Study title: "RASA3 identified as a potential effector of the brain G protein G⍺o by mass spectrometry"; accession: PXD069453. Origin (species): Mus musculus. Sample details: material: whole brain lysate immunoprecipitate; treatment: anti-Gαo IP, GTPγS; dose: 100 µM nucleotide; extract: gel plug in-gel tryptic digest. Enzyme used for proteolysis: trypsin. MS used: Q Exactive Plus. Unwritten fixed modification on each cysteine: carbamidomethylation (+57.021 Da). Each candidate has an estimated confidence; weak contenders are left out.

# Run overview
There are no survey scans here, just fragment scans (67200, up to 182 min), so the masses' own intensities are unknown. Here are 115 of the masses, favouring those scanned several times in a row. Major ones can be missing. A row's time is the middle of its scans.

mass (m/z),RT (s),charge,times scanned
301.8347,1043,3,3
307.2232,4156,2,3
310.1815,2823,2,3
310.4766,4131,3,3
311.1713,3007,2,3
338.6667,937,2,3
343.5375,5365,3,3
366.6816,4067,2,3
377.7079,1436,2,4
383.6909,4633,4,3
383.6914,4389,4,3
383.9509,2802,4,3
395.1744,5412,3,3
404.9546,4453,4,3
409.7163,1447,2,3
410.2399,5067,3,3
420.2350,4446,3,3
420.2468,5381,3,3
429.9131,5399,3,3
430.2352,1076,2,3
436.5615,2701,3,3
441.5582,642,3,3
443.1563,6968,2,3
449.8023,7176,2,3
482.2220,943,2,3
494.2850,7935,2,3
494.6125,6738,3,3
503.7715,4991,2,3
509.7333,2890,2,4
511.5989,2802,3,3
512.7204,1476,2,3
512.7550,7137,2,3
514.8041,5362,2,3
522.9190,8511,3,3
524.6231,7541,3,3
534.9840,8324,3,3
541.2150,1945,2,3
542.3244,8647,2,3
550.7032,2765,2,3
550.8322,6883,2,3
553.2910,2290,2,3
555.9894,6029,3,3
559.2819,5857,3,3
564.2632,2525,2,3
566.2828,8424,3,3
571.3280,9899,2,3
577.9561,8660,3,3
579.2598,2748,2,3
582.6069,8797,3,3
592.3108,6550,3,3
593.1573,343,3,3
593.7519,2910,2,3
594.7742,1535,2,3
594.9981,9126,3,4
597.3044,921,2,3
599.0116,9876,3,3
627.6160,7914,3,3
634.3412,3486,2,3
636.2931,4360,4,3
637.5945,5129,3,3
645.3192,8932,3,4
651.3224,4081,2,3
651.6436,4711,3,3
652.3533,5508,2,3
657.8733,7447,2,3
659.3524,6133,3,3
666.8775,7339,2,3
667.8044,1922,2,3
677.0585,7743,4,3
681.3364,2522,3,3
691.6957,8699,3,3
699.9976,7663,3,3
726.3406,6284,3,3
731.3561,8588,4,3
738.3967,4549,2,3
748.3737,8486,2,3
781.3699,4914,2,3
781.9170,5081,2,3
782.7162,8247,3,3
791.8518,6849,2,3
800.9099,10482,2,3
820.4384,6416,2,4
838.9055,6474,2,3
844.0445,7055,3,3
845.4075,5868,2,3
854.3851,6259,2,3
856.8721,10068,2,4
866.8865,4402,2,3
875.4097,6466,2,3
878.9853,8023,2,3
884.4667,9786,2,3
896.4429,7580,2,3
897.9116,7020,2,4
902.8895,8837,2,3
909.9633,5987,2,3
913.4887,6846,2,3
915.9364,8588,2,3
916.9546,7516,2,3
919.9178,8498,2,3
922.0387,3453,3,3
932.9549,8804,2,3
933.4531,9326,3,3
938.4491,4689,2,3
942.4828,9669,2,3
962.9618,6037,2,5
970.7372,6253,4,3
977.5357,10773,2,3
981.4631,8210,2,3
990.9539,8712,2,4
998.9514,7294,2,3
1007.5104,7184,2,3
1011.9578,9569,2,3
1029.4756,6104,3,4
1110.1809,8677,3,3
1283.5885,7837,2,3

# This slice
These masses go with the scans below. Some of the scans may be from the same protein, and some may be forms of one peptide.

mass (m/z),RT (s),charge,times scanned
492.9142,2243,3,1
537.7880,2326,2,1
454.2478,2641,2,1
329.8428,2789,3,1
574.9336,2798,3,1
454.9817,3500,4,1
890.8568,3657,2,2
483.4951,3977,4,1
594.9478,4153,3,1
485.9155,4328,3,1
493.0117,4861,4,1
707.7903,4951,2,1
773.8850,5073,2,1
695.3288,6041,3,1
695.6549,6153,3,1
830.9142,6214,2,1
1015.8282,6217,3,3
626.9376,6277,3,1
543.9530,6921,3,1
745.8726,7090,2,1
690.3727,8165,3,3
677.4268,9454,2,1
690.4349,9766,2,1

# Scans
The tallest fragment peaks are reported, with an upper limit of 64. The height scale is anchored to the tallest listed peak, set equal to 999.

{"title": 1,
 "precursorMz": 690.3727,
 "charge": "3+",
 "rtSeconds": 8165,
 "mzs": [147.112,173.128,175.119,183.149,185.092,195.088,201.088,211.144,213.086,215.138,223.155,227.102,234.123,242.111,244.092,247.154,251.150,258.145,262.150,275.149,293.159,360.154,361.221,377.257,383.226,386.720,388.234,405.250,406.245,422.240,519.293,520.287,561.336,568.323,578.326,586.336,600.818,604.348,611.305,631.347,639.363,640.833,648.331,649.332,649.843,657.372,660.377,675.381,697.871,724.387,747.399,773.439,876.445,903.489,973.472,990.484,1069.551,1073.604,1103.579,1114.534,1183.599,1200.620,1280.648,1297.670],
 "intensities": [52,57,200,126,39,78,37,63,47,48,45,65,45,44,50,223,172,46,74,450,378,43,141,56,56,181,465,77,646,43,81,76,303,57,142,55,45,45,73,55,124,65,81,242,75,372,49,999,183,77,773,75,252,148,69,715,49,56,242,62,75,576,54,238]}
First choice: unassigned

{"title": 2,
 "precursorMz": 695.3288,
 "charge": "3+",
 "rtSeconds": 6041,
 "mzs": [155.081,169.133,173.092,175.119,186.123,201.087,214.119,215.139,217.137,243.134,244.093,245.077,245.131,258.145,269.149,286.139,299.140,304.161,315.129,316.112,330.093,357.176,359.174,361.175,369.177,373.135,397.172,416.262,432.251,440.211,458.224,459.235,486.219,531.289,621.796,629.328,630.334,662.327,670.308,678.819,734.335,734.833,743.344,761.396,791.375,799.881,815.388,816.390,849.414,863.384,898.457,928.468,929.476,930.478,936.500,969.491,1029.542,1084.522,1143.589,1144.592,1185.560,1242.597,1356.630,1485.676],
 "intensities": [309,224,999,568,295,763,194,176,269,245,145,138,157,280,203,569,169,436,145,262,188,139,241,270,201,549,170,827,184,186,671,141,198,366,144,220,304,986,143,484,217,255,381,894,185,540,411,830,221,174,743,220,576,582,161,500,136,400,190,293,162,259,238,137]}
First choice: AEDGILENGTDAHVMDLQR - 99%
Protein: Isoform 2 of Leucine-rich repeat flightless-interacting protein 1 (Lrrfip1, Q3UZ39-2) (or a close relative)
Labelled peaks: 173.092: a(2); 175.119: y(1); 201.087: b(2); 215.139: internal LE-CO; 243.134: internal LE; 244.093: internal EN; 245.077: internal ED; 286.139: internal DGI; 316.112: b(3); 357.176: internal LEN; 373.135: b(4); 416.262: y(3); 458.224: a(5); 486.219: b(5); 531.289: y(4); 621.796: y(11)++; 662.327: y(5); 670.308: y(12)-NH3++; 678.819: y(12)++; 734.335: y(13)-H2O++; 734.833: y(13)-NH3++; 743.344: y(13)++; 761.396: y(6); 791.375: y(14)-NH3++; 799.881: y(14)++; 898.457: y(7); 969.491: y(8); 1084.522: y(9); 1185.560: y(10); 1242.597: y(11); 1356.630: y(12); 1485.676: y(13)

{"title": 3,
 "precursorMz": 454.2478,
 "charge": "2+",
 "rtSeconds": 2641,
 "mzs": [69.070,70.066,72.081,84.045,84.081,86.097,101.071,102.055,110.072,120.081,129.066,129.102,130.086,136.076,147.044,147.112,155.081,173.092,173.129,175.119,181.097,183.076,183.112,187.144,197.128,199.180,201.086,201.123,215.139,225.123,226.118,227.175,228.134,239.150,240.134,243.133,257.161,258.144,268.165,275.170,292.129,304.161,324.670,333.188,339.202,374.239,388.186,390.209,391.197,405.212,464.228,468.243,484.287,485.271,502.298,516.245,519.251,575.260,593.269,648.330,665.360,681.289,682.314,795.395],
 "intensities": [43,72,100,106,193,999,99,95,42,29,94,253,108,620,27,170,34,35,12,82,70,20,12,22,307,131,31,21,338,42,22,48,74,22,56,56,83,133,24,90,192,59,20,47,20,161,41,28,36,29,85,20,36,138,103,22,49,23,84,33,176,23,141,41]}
First choice: EIYQVQK - 90%
Protein: Isoform 2 of Leucine-rich repeat flightless-interacting protein 1 (Lrrfip1, Q3UZ39-2) (or a close relative)
Labelled peaks: 72.081: imm V; 84.045: imm E-H2O; 84.081: imm K-NH3; 86.097: imm L/I; 101.071: imm Q; 102.055: a(1); 129.102: y(1)-H2O; 130.086: y(1)-NH3; 136.076: imm Y; 147.112: y(1); 215.139: a(2); 225.123: b(2)-H2O; 228.134: internal QV; 243.133: b(2); 257.161: y(2)-H2O; 258.144: y(2)-NH3; 275.170: y(2); 292.129: internal YQ; 324.670: y(5)-NH3++; 333.188: y(5)++; 374.239: y(3); 388.186: b(3)-H2O; 391.197: internal YQV; 405.212: internal IYQ; 484.287: y(4)-H2O; 485.271: y(4)-NH3; 502.298: y(4); 516.245: b(4)-H2O; 519.251: internal YQVQ; 648.330: y(5)-NH3; 665.360: y(5)

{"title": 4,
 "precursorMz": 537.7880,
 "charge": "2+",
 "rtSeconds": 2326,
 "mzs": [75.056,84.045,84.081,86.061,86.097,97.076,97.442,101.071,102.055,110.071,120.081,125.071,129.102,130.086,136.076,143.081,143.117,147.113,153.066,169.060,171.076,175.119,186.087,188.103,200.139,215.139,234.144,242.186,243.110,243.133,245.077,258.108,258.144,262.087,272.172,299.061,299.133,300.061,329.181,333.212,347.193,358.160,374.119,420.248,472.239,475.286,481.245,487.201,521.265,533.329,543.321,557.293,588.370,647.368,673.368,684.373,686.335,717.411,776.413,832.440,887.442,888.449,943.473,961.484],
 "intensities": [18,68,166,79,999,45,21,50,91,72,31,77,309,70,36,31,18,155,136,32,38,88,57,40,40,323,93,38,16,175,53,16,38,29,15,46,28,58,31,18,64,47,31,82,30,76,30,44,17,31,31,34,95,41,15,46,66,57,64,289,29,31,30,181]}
First choice: IEDELKAEK - 99%
Protein: Isoform 2 of Leucine-rich repeat flightless-interacting protein 1 (Lrrfip1, Q3UZ39-2) (or a close relative)
Labelled peaks: 84.045: imm E-H2O; 84.081: imm K-NH3; 86.097: imm L/I; 102.055: imm E; 129.102: y(1)-H2O; 130.086: y(1)-NH3; 147.113: y(1); 200.139: internal KA; 215.139: a(2); 242.186: internal LK; 243.133: b(2); 245.077: internal ED; 258.144: y(2)-H2O; 329.181: y(3)-H2O; 347.193: y(3); 358.160: b(3); 374.119: internal EDE; 472.239: y(8)-H2O++; 475.286: y(4); 481.245: y(8)++; 487.201: b(4); 588.370: y(5); 717.411: y(6); 832.440: y(7); 943.473: y(8)-H2O; 961.484: y(8)

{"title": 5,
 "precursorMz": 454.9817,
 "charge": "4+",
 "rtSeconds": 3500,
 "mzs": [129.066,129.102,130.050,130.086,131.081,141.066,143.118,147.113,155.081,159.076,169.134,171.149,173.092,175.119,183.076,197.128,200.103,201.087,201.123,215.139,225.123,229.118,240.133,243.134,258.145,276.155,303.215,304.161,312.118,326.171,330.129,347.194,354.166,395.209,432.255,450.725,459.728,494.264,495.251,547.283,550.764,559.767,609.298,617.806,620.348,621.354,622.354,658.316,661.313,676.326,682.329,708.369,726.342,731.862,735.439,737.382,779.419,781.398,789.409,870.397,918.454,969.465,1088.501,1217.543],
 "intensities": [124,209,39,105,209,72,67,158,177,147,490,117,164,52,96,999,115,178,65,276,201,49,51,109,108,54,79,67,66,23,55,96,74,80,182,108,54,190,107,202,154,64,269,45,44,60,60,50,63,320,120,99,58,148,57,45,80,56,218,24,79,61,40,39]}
First choice: ASPVVEERPDKDFAEK - 99%
Protein: Isoform 2 of Leucine-rich repeat flightless-interacting protein 1 (Lrrfip1, Q3UZ39-2) (or a close relative)
Labelled peaks: 129.102: y(1)-H2O; 130.086: y(1)-NH3; 131.081: a(2); 141.066: b(2)-H2O; 147.113: y(1); 159.076: b(2); 258.145: y(2)-H2O; 276.155: y(2); 347.194: y(3); 450.725: parent-NH3++++; 494.264: y(4); 617.806: y(10)++; 682.329: y(11)++; 731.862: y(12)++; 737.382: y(6); 781.398: y(13)++

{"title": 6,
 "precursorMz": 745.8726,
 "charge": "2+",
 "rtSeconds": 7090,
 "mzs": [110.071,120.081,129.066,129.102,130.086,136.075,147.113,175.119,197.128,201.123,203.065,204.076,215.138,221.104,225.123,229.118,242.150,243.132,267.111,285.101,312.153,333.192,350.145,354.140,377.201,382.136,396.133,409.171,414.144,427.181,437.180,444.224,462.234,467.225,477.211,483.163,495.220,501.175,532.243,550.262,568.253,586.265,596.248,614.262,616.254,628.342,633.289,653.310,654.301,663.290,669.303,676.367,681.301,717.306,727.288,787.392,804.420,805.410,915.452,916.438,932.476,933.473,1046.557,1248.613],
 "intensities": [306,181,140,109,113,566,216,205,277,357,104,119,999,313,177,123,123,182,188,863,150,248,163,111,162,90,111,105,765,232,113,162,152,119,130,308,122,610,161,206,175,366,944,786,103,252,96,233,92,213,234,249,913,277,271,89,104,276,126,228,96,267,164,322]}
First choice: EISDLQETIEWK - 99%
Protein: Isoform 2 of Leucine-rich repeat flightless-interacting protein 1 (Lrrfip1, Q3UZ39-2) (or a close relative)
Labelled peaks: 129.102: y(1)-H2O; 130.086: y(1)-NH3; 147.113: y(1); 215.138: a(2); 225.123: b(2)-H2O; 243.132: b(2); 312.153: b(3)-H2O; 333.192: y(2); 427.181: b(4)-H2O; 444.224: y(3)-H2O; 462.234: y(3); 669.303: b(6)-NH3; 676.367: y(5); 787.392: y(6)-H2O; 805.410: y(6); 915.452: y(7)-H2O; 916.438: b(8); 933.473: y(7); 1046.557: y(8); 1248.613: y(10)

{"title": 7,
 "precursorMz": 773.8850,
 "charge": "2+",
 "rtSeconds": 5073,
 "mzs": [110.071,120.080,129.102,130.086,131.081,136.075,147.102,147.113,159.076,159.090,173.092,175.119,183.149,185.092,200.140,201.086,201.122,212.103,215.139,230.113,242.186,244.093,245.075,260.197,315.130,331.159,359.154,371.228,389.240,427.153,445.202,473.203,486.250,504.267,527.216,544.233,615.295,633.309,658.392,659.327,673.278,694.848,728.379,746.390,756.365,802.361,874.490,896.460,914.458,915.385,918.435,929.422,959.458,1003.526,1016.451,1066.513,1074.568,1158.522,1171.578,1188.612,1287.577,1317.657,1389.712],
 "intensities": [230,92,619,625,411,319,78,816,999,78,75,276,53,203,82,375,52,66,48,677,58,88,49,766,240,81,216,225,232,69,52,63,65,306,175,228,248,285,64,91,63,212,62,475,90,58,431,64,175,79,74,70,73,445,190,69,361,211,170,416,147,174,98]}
First choice: SAAENAEKIEDELK - 99%
Protein: Isoform 2 of Leucine-rich repeat flightless-interacting protein 1 (Lrrfip1, Q3UZ39-2) (or a close relative)
Labelled peaks: 129.102: y(1)-H2O; 130.086: y(1)-NH3; 131.081: a(2); 147.113: y(1); 159.076: b(2); 173.092: internal AE-CO; 201.086: internal AE; 212.103: b(3)-H2O; 230.113: b(3); 242.186: y(2)-H2O; 244.093: internal EN; 245.075: internal ED; 260.197: y(2); 315.130: internal AEN; 331.159: a(4); 359.154: b(4); 371.228: y(3)-H2O; 389.240: y(3); 445.202: a(5); 473.203: b(5); 486.250: y(4)-H2O; 504.267: y(4); 527.216: b(6)-NH3; 544.233: b(6); 615.295: y(5)-H2O; 633.309: y(5); 659.327: y(11)++; 673.278: b(7); 694.848: y(12)++; 728.379: y(6)-H2O; 746.390: y(6); 874.490: y(7); 896.460: b(9)-H2O; 914.458: b(9); 1003.526: y(8); 1074.568: y(9); 1158.522: b(11); 1171.578: y(10)-NH3; 1188.612: y(10); 1287.577: b(12); 1317.657: y(11)

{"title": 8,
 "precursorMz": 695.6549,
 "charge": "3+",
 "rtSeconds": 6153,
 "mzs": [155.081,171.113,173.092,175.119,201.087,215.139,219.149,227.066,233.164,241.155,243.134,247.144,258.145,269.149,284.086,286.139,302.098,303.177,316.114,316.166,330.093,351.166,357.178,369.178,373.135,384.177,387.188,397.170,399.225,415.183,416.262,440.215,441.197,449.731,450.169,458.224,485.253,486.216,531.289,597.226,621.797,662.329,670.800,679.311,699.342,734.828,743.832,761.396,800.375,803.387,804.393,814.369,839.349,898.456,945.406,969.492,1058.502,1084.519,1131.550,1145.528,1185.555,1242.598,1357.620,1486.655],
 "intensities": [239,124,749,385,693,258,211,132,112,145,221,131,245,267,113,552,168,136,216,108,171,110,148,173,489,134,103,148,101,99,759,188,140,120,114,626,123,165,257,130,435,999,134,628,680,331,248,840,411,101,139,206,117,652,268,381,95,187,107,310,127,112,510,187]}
Relative to scan 2, the neutral mass is about 0.98 Da heavier. The peaks in common include scan 2's y(4), y(5), y(6), y(7), y(8), y(9), y(11) and y(11)++. Shifted by that mass, divided by the ion's charge: scan 2's y(12) to 1357.620, y(12)++ to 679.311, y(13) to 1486.655, y(13)++ to 743.832, y(14)++ to 800.375.
First choice: AEDGILEN(+0.98)GTDAHVMDLQR - 99%
Protein: Isoform 2 of Leucine-rich repeat flightless-interacting protein 1 (Lrrfip1, Q3UZ39-2) (or a close relative)
Labelled peaks: 171.113: internal GI; 173.092: a(2); 175.119: y(1); 201.087: b(2); 215.139: internal LE-CO; 243.134: internal LE; 284.086: internal EDG-H2O; 286.139: internal DGI; 302.098: internal EDG; 303.177: y(2); 316.114: b(3); 357.178: internal DLQ; 373.135: b(4); 399.225: internal DGIL; 415.183: internal EDGI; 416.262: y(3); 449.731: y(7)++; 458.224: a(5); 485.253: y(8)++; 486.216: b(5); 531.289: y(4); 621.797: y(11)++; 662.329: y(5); 670.800: y(12)-NH3++; 679.311: y(12)++; 734.828: y(13)-H2O++; 743.832: y(13)++; 761.396: y(6); 800.375: y(14)++; 898.456: y(7); 969.492: y(8); 1084.519: y(9); 1242.598: y(11); 1357.620: y(12); 1486.655: y(13)

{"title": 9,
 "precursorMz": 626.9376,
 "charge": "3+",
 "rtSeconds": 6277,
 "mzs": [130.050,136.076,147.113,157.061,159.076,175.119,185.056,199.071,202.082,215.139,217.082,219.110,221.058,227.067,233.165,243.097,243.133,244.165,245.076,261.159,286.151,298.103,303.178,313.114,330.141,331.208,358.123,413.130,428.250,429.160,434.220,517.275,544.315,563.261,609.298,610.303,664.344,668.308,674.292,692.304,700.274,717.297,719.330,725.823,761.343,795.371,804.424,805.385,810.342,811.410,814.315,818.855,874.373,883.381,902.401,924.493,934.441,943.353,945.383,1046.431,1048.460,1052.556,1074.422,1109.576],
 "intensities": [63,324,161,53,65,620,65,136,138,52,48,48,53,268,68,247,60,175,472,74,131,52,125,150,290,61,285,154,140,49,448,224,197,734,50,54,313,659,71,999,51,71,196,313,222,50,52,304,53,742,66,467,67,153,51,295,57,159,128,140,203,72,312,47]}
First choice: (+42.01)-AEDADMRNELEEMQR - 99%
Protein: Synaptosomal-associated protein 25 (Snap25, P60879)
Labelled peaks: 175.119: y(1); 215.139: internal EL-CO; 217.082: internal ED-CO; 227.067: internal ED-H2O; 243.097: b(2); 243.133: internal EL; 245.076: internal ED; 286.151: y(2)-NH3; 303.178: y(2); 358.123: b(3); 429.160: b(4); 434.220: y(3); 563.261: y(4); 668.308: y(10)++; 674.292: y(5)-H2O; 692.304: y(5); 717.297: y(11)-NH3++; 725.823: y(11)++; 761.343: y(12)++; 805.385: y(6); 810.342: y(13)-NH3++; 814.315: b(7)-NH3; 818.855: y(13)++; 874.373: y(14)-H2O++; 883.381: y(14)++; 934.441: y(7); 945.383: b(8); 1048.460: y(8); 1074.422: b(9)

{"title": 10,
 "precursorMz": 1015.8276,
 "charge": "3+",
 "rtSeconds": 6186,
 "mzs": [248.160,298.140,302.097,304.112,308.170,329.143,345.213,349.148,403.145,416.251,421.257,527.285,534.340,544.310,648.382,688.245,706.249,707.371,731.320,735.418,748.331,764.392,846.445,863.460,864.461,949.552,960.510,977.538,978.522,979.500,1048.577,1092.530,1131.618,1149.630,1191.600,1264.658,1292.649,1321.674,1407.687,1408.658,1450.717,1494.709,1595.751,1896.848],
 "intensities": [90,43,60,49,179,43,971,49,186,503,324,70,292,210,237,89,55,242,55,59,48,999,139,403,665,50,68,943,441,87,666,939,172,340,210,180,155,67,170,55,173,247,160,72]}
First choice: HGIILNSEIATN(+0.98)GETSDTVNDVGYQAPTK - 99%
Protein: Isoform 2 of Leucine-rich repeat flightless-interacting protein 1 (Lrrfip1, Q3UZ39-2) (or a close relative)
Labelled peaks: 248.160: y(2); 302.097: internal N(+0.98)GE; 304.112: internal TSD; 308.170: b(3); 329.143: internal VND; 345.213: y(3); 349.148: internal GYQ; 403.145: internal TN(+0.98)GE; 416.251: y(4); 421.257: b(4); 527.285: y(5)-NH3; 534.340: b(5); 544.310: y(5); 648.382: b(6); 707.371: y(6); 735.418: b(7); 764.392: y(7); 846.445: b(8)-H2O; 863.460: y(8); 864.461: b(8); 949.552: a(9); 960.510: b(9)-NH3; 977.538: b(9); 1048.577: b(10); 1092.530: y(10); 1131.618: b(11)-H2O; 1149.630: b(11); 1191.600: y(11); 1264.658: b(12); 1292.649: y(12); 1321.674: b(13); 1407.687: y(13); 1450.717: b(14); 1494.709: y(14); 1595.751: y(15); 1896.848: y(18)

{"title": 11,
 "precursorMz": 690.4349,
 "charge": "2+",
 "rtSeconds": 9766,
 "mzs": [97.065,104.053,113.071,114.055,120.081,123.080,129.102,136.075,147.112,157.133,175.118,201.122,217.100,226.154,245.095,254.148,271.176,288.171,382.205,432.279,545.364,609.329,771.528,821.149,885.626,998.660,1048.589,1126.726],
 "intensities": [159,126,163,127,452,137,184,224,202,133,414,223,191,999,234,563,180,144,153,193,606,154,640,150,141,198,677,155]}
First choice: (+26.02)-NLQNLLILTAIK - 85%
Protein: Clathrin heavy chain 1 (Cltc, Q68FD5)
Labelled peaks: 113.071: a(1); 129.102: y(1)-H2O; 147.112: y(1); 226.154: a(2); 254.148: b(2); 382.205: b(3); 432.279: y(4); 545.364: y(5); 609.329: b(5); 771.528: y(7); 998.660: y(9); 1126.726: y(10)

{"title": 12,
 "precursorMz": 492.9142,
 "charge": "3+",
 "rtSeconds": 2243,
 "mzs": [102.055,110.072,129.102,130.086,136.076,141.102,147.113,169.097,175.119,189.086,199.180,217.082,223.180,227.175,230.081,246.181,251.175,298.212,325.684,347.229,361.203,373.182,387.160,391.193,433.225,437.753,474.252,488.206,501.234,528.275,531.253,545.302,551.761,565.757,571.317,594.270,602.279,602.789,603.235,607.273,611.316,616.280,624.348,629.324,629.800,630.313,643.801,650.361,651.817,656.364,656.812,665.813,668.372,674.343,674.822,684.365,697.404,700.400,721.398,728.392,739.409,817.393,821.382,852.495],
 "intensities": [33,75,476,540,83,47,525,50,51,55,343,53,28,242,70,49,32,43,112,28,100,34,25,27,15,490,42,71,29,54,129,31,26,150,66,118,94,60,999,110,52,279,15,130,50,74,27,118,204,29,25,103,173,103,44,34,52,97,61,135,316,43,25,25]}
First choice: SERDDLREETVK - 99%
Protein: Isoform 2 of Leucine-rich repeat flightless-interacting protein 1 (Lrrfip1, Q3UZ39-2) (or a close relative)
Labelled peaks: 102.055: imm E; 129.102: y(1)-H2O; 130.086: y(1)-NH3; 147.113: y(1); 189.086: a(2); 217.082: b(2); 246.181: y(2); 347.229: y(3); 373.182: b(3); 387.160: internal RDD; 437.753: y(7)++; 488.206: b(4); 501.234: b(8)++; 528.275: internal LREE; 565.757: b(9)++; 603.235: b(5); 607.273: b(10)-H2O++; 616.280: b(10)++; 656.812: b(11)-H2O++; 665.813: b(11)++

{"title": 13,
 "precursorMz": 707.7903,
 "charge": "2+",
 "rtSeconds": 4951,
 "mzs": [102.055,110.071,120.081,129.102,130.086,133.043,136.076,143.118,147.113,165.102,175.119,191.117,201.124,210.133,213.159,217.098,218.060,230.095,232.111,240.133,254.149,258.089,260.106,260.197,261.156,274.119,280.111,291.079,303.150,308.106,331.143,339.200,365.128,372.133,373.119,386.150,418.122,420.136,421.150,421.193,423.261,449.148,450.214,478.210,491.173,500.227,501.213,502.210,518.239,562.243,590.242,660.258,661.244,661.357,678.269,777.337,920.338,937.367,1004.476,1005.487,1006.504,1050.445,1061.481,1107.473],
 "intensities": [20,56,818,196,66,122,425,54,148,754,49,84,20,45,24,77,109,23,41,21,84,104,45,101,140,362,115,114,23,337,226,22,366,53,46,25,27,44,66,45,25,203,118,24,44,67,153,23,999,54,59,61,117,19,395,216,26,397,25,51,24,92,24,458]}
First choice: FCGLCVCPCNK - 99%
Protein: Synaptosomal-associated protein 25 (Snap25, P60879)
Labelled peaks: 120.081: imm F; 129.102: y(1)-H2O; 130.086: y(1)-NH3; 133.043: imm C(cam); 147.113: y(1); 218.060: internal CG; 230.095: internal CP-CO; 232.111: internal CV-CO; 258.089: internal CP; 260.106: internal CV; 261.156: y(2); 280.111: a(2); 308.106: b(2); 331.143: internal CGL; 365.128: b(3); 372.133: internal PCN; 418.122: internal CPC; 420.136: internal CVC; 450.214: a(4); 478.210: b(4); 491.173: internal CGLC; 500.227: y(4)-H2O; 501.213: y(4)-NH3; 518.239: y(4); 661.244: y(5)-NH3; 678.269: y(5); 777.337: y(6); 920.338: y(7)-NH3; 937.367: y(7); 1050.445: y(8); 1107.473: y(9)

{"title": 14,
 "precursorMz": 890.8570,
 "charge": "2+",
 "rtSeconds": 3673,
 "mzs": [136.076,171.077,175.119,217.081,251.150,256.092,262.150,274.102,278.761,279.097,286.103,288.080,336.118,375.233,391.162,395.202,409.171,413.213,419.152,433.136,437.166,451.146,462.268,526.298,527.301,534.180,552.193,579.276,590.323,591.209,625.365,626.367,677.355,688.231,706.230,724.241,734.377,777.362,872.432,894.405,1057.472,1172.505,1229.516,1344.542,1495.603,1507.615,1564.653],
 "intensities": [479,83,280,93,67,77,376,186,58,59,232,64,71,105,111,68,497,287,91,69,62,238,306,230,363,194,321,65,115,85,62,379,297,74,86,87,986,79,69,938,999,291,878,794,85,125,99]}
First choice: TN(+0.98)GYDGDYCGSQSLSR - 98%
Protein: Isoform 2 of Leucine-rich repeat flightless-interacting protein 1 (Lrrfip1, Q3UZ39-2) (or a close relative)
Labelled peaks: 136.076: imm Y; 175.119: y(1); 217.081: b(2); 256.092: b(3)-H2O; 262.150: y(2); 274.102: b(3); 279.097: internal YD; 288.080: internal DGD; 336.118: internal N(+0.98)GY; 375.233: y(3); 409.171: a(4); 419.152: b(4)-H2O; 437.166: b(4); 451.146: internal N(+0.98)GYD; 462.268: y(4); 534.180: b(5)-H2O; 552.193: b(5); 590.323: y(5); 591.209: b(6)-H2O; 677.355: y(6); 706.230: b(7)-H2O; 724.241: b(7); 734.377: y(7); 894.405: y(8); 1057.472: y(9); 1172.505: y(10); 1229.516: y(11); 1344.542: y(12); 1507.615: y(13)

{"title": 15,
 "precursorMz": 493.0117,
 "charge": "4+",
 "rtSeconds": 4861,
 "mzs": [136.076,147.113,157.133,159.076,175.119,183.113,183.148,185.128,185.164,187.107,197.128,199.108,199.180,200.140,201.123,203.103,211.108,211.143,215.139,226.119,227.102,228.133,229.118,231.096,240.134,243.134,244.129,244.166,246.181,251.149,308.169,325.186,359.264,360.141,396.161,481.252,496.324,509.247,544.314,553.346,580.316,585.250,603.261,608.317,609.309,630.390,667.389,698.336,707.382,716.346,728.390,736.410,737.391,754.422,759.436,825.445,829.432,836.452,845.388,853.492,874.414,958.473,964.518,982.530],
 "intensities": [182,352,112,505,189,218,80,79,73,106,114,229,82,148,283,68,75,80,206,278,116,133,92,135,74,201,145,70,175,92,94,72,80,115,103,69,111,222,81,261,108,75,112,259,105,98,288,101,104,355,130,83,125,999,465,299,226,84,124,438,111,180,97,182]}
First choice: SALDKTEELEVSNGHLVK - 99%
Protein: Isoform 2 of Leucine-rich repeat flightless-interacting protein 1 (Lrrfip1, Q3UZ39-2) (or a close relative)
Labelled peaks: 147.113: y(1); 159.076: b(2); 244.166: a(3); 246.181: y(2); 308.169: internal GHL; 359.264: y(3); 360.141: internal TEE; 396.161: internal SNGH; 496.324: y(4); 553.346: y(5); 667.389: y(6); 736.410: y(7)-H2O; 737.391: y(7)-NH3; 754.422: y(7); 853.492: y(8); 874.414: b(8); 964.518: y(9)-H2O; 982.530: y(9)

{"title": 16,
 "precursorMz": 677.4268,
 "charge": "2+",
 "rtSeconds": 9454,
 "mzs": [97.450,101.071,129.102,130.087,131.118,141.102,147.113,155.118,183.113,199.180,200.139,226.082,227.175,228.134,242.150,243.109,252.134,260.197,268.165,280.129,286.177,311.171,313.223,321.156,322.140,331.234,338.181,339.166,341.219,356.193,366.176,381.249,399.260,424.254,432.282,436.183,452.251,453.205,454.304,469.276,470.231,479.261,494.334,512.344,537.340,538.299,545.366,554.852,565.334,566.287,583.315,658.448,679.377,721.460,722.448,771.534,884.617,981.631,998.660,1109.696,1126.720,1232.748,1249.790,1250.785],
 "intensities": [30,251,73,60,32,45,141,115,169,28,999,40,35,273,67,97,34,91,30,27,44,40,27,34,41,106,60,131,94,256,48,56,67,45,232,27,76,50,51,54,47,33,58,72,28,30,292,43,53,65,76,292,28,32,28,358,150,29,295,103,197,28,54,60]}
Against scan 11, this peptide measures about 26.02 Da lighter. Recurring here: scan 11's y(1), y(4), y(5), y(7), y(9) and y(10). Shifted by that mass: scan 11's b(2) to 228.134, b(3) to 356.193, b(5) to 583.315.
First choice: NLQNLLILTAIK - 99%
Protein: Clathrin heavy chain 1 (Cltc, Q68FD5)
Labelled peaks: 101.071: imm Q; 129.102: y(1)-H2O; 130.087: y(1)-NH3; 147.113: y(1); 199.180: internal LL-CO; 200.139: a(2); 227.175: internal LL; 228.134: b(2); 242.150: internal LQ; 243.109: internal QN; 260.197: y(2); 268.165: internal LTA-H2O; 286.177: internal LTA; 313.223: y(3)-H2O; 331.234: y(3); 338.181: b(3)-H2O; 339.166: b(3)-NH3; 341.219: internal NLL; 356.193: b(3); 399.260: internal ILTA; 432.282: y(4); 453.205: b(4)-NH3; 454.304: internal NLLI; 469.276: internal LQNL; 470.231: b(4); 545.366: y(5); 566.287: b(5)-NH3; 583.315: b(5); 658.448: y(6); 679.377: b(6)-NH3; 771.534: y(7); 884.617: y(8); 981.631: y(9)-NH3; 998.660: y(9); 1109.696: y(10)-NH3; 1126.720: y(10)

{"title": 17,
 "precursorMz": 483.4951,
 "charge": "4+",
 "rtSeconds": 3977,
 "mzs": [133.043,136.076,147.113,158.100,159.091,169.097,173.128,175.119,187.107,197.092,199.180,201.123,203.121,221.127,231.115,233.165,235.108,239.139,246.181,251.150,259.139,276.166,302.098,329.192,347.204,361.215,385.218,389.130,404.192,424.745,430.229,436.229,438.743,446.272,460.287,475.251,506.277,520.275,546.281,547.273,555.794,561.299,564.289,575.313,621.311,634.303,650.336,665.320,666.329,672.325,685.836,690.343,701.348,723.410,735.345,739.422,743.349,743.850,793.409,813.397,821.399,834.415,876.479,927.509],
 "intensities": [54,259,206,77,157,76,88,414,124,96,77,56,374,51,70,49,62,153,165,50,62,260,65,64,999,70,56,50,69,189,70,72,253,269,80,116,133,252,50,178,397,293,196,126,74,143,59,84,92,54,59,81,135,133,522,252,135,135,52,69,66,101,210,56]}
First choice: no reliable match

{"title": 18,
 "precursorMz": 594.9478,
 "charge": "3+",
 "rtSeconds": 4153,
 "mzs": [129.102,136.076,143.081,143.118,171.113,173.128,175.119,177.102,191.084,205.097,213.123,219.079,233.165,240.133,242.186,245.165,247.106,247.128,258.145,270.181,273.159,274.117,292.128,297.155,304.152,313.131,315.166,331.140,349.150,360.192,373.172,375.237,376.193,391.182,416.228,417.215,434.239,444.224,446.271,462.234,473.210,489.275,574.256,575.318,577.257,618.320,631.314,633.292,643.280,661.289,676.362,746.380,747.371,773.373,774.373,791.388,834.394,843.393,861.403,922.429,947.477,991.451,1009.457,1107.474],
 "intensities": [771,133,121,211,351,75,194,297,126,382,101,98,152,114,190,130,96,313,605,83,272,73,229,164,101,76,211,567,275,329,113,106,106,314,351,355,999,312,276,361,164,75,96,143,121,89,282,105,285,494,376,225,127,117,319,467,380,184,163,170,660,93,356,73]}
First choice: RGSGDTSISMDTEASIR - 99%
Protein: Isoform 2 of Leucine-rich repeat flightless-interacting protein 1 (Lrrfip1, Q3UZ39-2) (or a close relative)
Labelled peaks: 175.119: y(1); 375.237: y(3); 446.271: y(4); 473.210: b(5); 574.256: b(6); 575.318: y(5); 633.292: a(7); 643.280: b(7)-H2O; 661.289: b(7); 676.362: y(6); 746.380: a(8); 773.373: y(7)-H2O; 774.373: b(8); 791.388: y(7); 843.393: b(9)-H2O; 861.403: b(9); 922.429: y(8); 991.451: y(9)-H2O; 1009.457: y(9); 1107.474: b(11)

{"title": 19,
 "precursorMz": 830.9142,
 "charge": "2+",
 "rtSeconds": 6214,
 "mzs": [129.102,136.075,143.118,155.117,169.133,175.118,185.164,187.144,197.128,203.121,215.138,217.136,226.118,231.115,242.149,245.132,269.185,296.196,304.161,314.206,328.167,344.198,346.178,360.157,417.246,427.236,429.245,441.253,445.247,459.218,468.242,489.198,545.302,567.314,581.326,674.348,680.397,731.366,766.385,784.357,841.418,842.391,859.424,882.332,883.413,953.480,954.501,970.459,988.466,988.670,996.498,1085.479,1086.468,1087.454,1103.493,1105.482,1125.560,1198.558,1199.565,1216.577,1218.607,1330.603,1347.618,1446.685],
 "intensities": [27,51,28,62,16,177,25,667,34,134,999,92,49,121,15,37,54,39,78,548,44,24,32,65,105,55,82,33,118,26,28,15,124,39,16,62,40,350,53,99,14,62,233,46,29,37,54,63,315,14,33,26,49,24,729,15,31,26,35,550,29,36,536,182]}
First choice: TLVMLDEQGEQLER - 99%
Protein: Synaptosomal-associated protein 25 (Snap25, P60879)
Labelled peaks: 175.118: y(1); 187.144: a(2); 197.128: b(2)-H2O; 203.121: internal VM-CO; 215.138: b(2); 217.136: internal ML-CO; 231.115: internal VM; 242.149: internal QL; 245.132: internal ML; 296.196: b(3)-H2O; 304.161: y(2); 314.206: b(3); 344.198: internal LVM; 360.157: internal MLD; 417.246: y(3); 427.236: b(4)-H2O; 445.247: b(4); 489.198: internal MLDE; 545.302: y(4); 674.348: y(5); 731.366: y(6); 841.418: y(7)-H2O; 842.391: y(7)-NH3; 859.424: y(7); 970.459: b(9)-NH3; 988.466: y(8); 1085.479: y(9)-H2O; 1086.468: y(9)-NH3; 1103.493: y(9); 1198.558: y(10)-H2O; 1199.565: y(10)-H2O iso1; 1216.577: y(10); 1347.618: y(11); 1446.685: y(12)

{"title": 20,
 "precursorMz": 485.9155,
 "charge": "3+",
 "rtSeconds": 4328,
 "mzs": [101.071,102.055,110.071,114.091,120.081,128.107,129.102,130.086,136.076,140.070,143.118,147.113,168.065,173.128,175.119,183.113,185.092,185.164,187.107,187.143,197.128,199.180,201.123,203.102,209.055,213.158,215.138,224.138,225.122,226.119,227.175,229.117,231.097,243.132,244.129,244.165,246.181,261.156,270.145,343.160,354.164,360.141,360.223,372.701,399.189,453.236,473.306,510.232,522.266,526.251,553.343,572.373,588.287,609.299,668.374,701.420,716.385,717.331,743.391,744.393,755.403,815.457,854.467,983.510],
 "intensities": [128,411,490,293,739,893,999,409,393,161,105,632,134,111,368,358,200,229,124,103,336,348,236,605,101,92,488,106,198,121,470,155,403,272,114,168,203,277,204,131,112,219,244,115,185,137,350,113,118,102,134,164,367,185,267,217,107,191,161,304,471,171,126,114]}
Relative to scan 15, this peptide measures about 513.29 Da lighter. Shared peaks include that scan's y(1), y(2) and y(5).
First choice: TEELEVSN(+0.98)GHLVK - 99%
Protein: Isoform 2 of Leucine-rich repeat flightless-interacting protein 1 (Lrrfip1, Q3UZ39-2) (or a close relative)
Labelled peaks: 102.055: imm E; 110.071: imm H; 129.102: y(1)-H2O; 130.086: y(1)-NH3; 147.113: y(1); 203.102: a(2); 231.097: b(2); 246.181: y(2); 360.141: b(3); 553.343: y(5); 668.374: y(6); 755.403: y(7); 854.467: y(8); 983.510: y(9)

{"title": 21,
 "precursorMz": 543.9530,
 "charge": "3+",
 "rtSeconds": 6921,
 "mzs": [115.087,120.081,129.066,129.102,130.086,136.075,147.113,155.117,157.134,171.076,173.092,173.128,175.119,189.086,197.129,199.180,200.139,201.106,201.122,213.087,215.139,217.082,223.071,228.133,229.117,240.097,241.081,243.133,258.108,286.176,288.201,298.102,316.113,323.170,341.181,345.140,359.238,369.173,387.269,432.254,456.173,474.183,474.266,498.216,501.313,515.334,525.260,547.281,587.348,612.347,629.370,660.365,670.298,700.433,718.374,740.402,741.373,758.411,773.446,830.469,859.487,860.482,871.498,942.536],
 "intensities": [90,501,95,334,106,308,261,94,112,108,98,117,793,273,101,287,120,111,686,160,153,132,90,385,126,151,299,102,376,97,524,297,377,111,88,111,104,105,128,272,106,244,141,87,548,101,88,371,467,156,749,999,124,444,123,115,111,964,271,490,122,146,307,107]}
First choice: SEQEITALEQNVIR - 99%
Protein: Isoform 2 of Leucine-rich repeat flightless-interacting protein 1 (Lrrfip1, Q3UZ39-2) (or a close relative)
Labelled peaks: 175.119: y(1); 189.086: a(2); 217.082: b(2); 286.176: internal ITA; 288.201: y(2); 345.140: b(3); 387.269: y(3); 456.173: b(4)-H2O; 474.183: b(4); 501.313: y(4); 612.347: y(5)-NH3; 629.370: y(5); 670.298: b(6)-H2O; 740.402: y(6)-H2O; 758.411: y(6); 871.498: y(7); 942.536: y(8)

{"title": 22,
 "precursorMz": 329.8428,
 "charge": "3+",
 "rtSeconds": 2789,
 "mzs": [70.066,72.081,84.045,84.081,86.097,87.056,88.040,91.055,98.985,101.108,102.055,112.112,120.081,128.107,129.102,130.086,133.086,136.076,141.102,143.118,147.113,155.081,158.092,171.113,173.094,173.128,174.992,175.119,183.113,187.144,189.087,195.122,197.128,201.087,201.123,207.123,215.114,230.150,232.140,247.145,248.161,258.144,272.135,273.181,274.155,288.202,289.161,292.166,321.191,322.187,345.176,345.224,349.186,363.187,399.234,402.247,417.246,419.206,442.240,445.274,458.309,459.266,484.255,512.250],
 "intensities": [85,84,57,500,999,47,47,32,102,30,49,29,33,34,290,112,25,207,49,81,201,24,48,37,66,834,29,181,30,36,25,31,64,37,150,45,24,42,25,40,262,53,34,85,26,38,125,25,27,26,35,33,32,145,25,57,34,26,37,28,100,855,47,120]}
First choice: KYYGLDTK - 99%
Protein: Isoform 2 of Leucine-rich repeat flightless-interacting protein 1 (Lrrfip1, Q3UZ39-2) (or a close relative)
Labelled peaks: 84.081: imm K-NH3; 86.097: imm L/I; 88.040: imm D; 101.108: a(1); 129.102: y(1)-H2O; 130.086: y(1)-NH3; 136.076: imm Y; 147.113: y(1); 173.094: y(3)-H2O++; 230.150: y(2)-H2O; 248.161: y(2); 258.144: y(5)-H2O++; 274.155: b(2)-H2O; 292.166: b(2); 345.176: y(3)-H2O; 363.187: y(3); 484.255: a(4); 512.250: b(4)

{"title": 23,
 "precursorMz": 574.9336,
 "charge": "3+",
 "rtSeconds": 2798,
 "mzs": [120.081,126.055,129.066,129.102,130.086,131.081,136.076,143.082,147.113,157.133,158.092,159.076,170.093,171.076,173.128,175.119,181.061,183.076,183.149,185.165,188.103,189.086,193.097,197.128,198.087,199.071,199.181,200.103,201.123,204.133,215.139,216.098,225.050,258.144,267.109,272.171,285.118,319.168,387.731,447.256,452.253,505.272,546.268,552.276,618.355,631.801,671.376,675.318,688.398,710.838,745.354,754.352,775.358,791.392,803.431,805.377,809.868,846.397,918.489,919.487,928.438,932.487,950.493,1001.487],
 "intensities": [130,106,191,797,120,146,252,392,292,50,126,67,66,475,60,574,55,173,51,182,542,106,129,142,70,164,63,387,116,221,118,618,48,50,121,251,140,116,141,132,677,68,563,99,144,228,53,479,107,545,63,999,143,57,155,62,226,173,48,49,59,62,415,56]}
First choice: NTSASDEDERLSVGSR - 99%
Protein: Isoform 2 of Leucine-rich repeat flightless-interacting protein 1 (Lrrfip1, Q3UZ39-2) (or a close relative)
Labelled peaks: 131.081: internal SA-CO; 158.092: y(1)-NH3; 159.076: internal SA; 171.076: internal TS-H2O; 173.128: internal LS-CO; 175.119: y(1); 188.103: a(2); 189.086: internal TS; 198.087: b(2)-H2O; 199.071: b(2)-NH3; 201.123: internal LS; 216.098: b(2); 285.118: b(3)-H2O; 319.168: y(3); 387.731: y(7)++; 452.253: y(8)++; 505.272: y(5); 618.355: y(6); 631.801: y(11)++; 675.318: y(12)++; 710.838: y(13)++; 754.352: y(14)++

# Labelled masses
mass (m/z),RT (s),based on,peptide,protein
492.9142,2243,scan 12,SERDDLREETVK,Lrrfip1 (or a close relative)
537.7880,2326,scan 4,IEDELKAEK,Lrrfip1 (or a close relative)
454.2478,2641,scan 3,EIYQVQK,Lrrfip1 (or a close relative)
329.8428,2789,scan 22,KYYGLDTK,Lrrfip1 (or a close relative)
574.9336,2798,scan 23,NTSASDEDERLSVGSR,Lrrfip1 (or a close relative)
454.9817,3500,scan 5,ASPVVEERPDKDFAEK,Lrrfip1 (or a close relative)
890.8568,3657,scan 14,TN(+0.98)GYDGDYCGSQSLSR,Lrrfip1 (or a close relative)
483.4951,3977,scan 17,no label,-
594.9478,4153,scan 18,RGSGDTSISMDTEASIR,Lrrfip1 (or a close relative)
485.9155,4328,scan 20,TEELEVSN(+0.98)GHLVK,Lrrfip1 (or a close relative)
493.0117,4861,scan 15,SALDKTEELEVSNGHLVK,Lrrfip1 (or a close relative)
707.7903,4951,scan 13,FCGLCVCPCNK,Snap25
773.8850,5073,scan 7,SAAENAEKIEDELK,Lrrfip1 (or a close relative)
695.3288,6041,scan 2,AEDGILENGTDAHVMDLQR,Lrrfip1 (or a close relative)
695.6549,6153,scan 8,AEDGILEN(+0.98)GTDAHVMDLQR,Lrrfip1 (or a close relative)
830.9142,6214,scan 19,TLVMLDEQGEQLER,Snap25
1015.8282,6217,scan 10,HGIILNSEIATN(+0.98)GETSDTVNDVGYQAPTK,Lrrfip1 (or a close relative)
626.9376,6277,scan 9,(+42.01)-AEDADMRNELEEMQR,Snap25
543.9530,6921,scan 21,SEQEITALEQNVIR,Lrrfip1 (or a close relative)
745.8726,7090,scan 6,EISDLQETIEWK,Lrrfip1 (or a close relative)
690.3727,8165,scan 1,no label,-
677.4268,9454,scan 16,NLQNLLILTAIK,Cltc
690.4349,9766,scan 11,(+26.02)-NLQNLLILTAIK,Cltc

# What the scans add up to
- Scans 2, 3, 4, 5, 6, 7, 8, 10, 12, 14, 15, 18, 20, 21, 22 and 23: 15 peptides of Isoform 2 of Leucine-rich repeat flightless-interacting protein 1 (Lrrfip1, Q3UZ39-2). These scans cover residues 51-65, 86-101, 106-121, 196-211, 234-250, 380-391, 410-421, 429-457, 513-531, 547-560, 570-586 and 595-612 of its 628 residues. Each could also come from a close relative.
- Scans 9, 13 and 19: 3 peptides of Synaptosomal-associated protein 25 (Snap25, P60879). These scans cover residues 2-16, 46-59 and 84-94 of its 206 residues.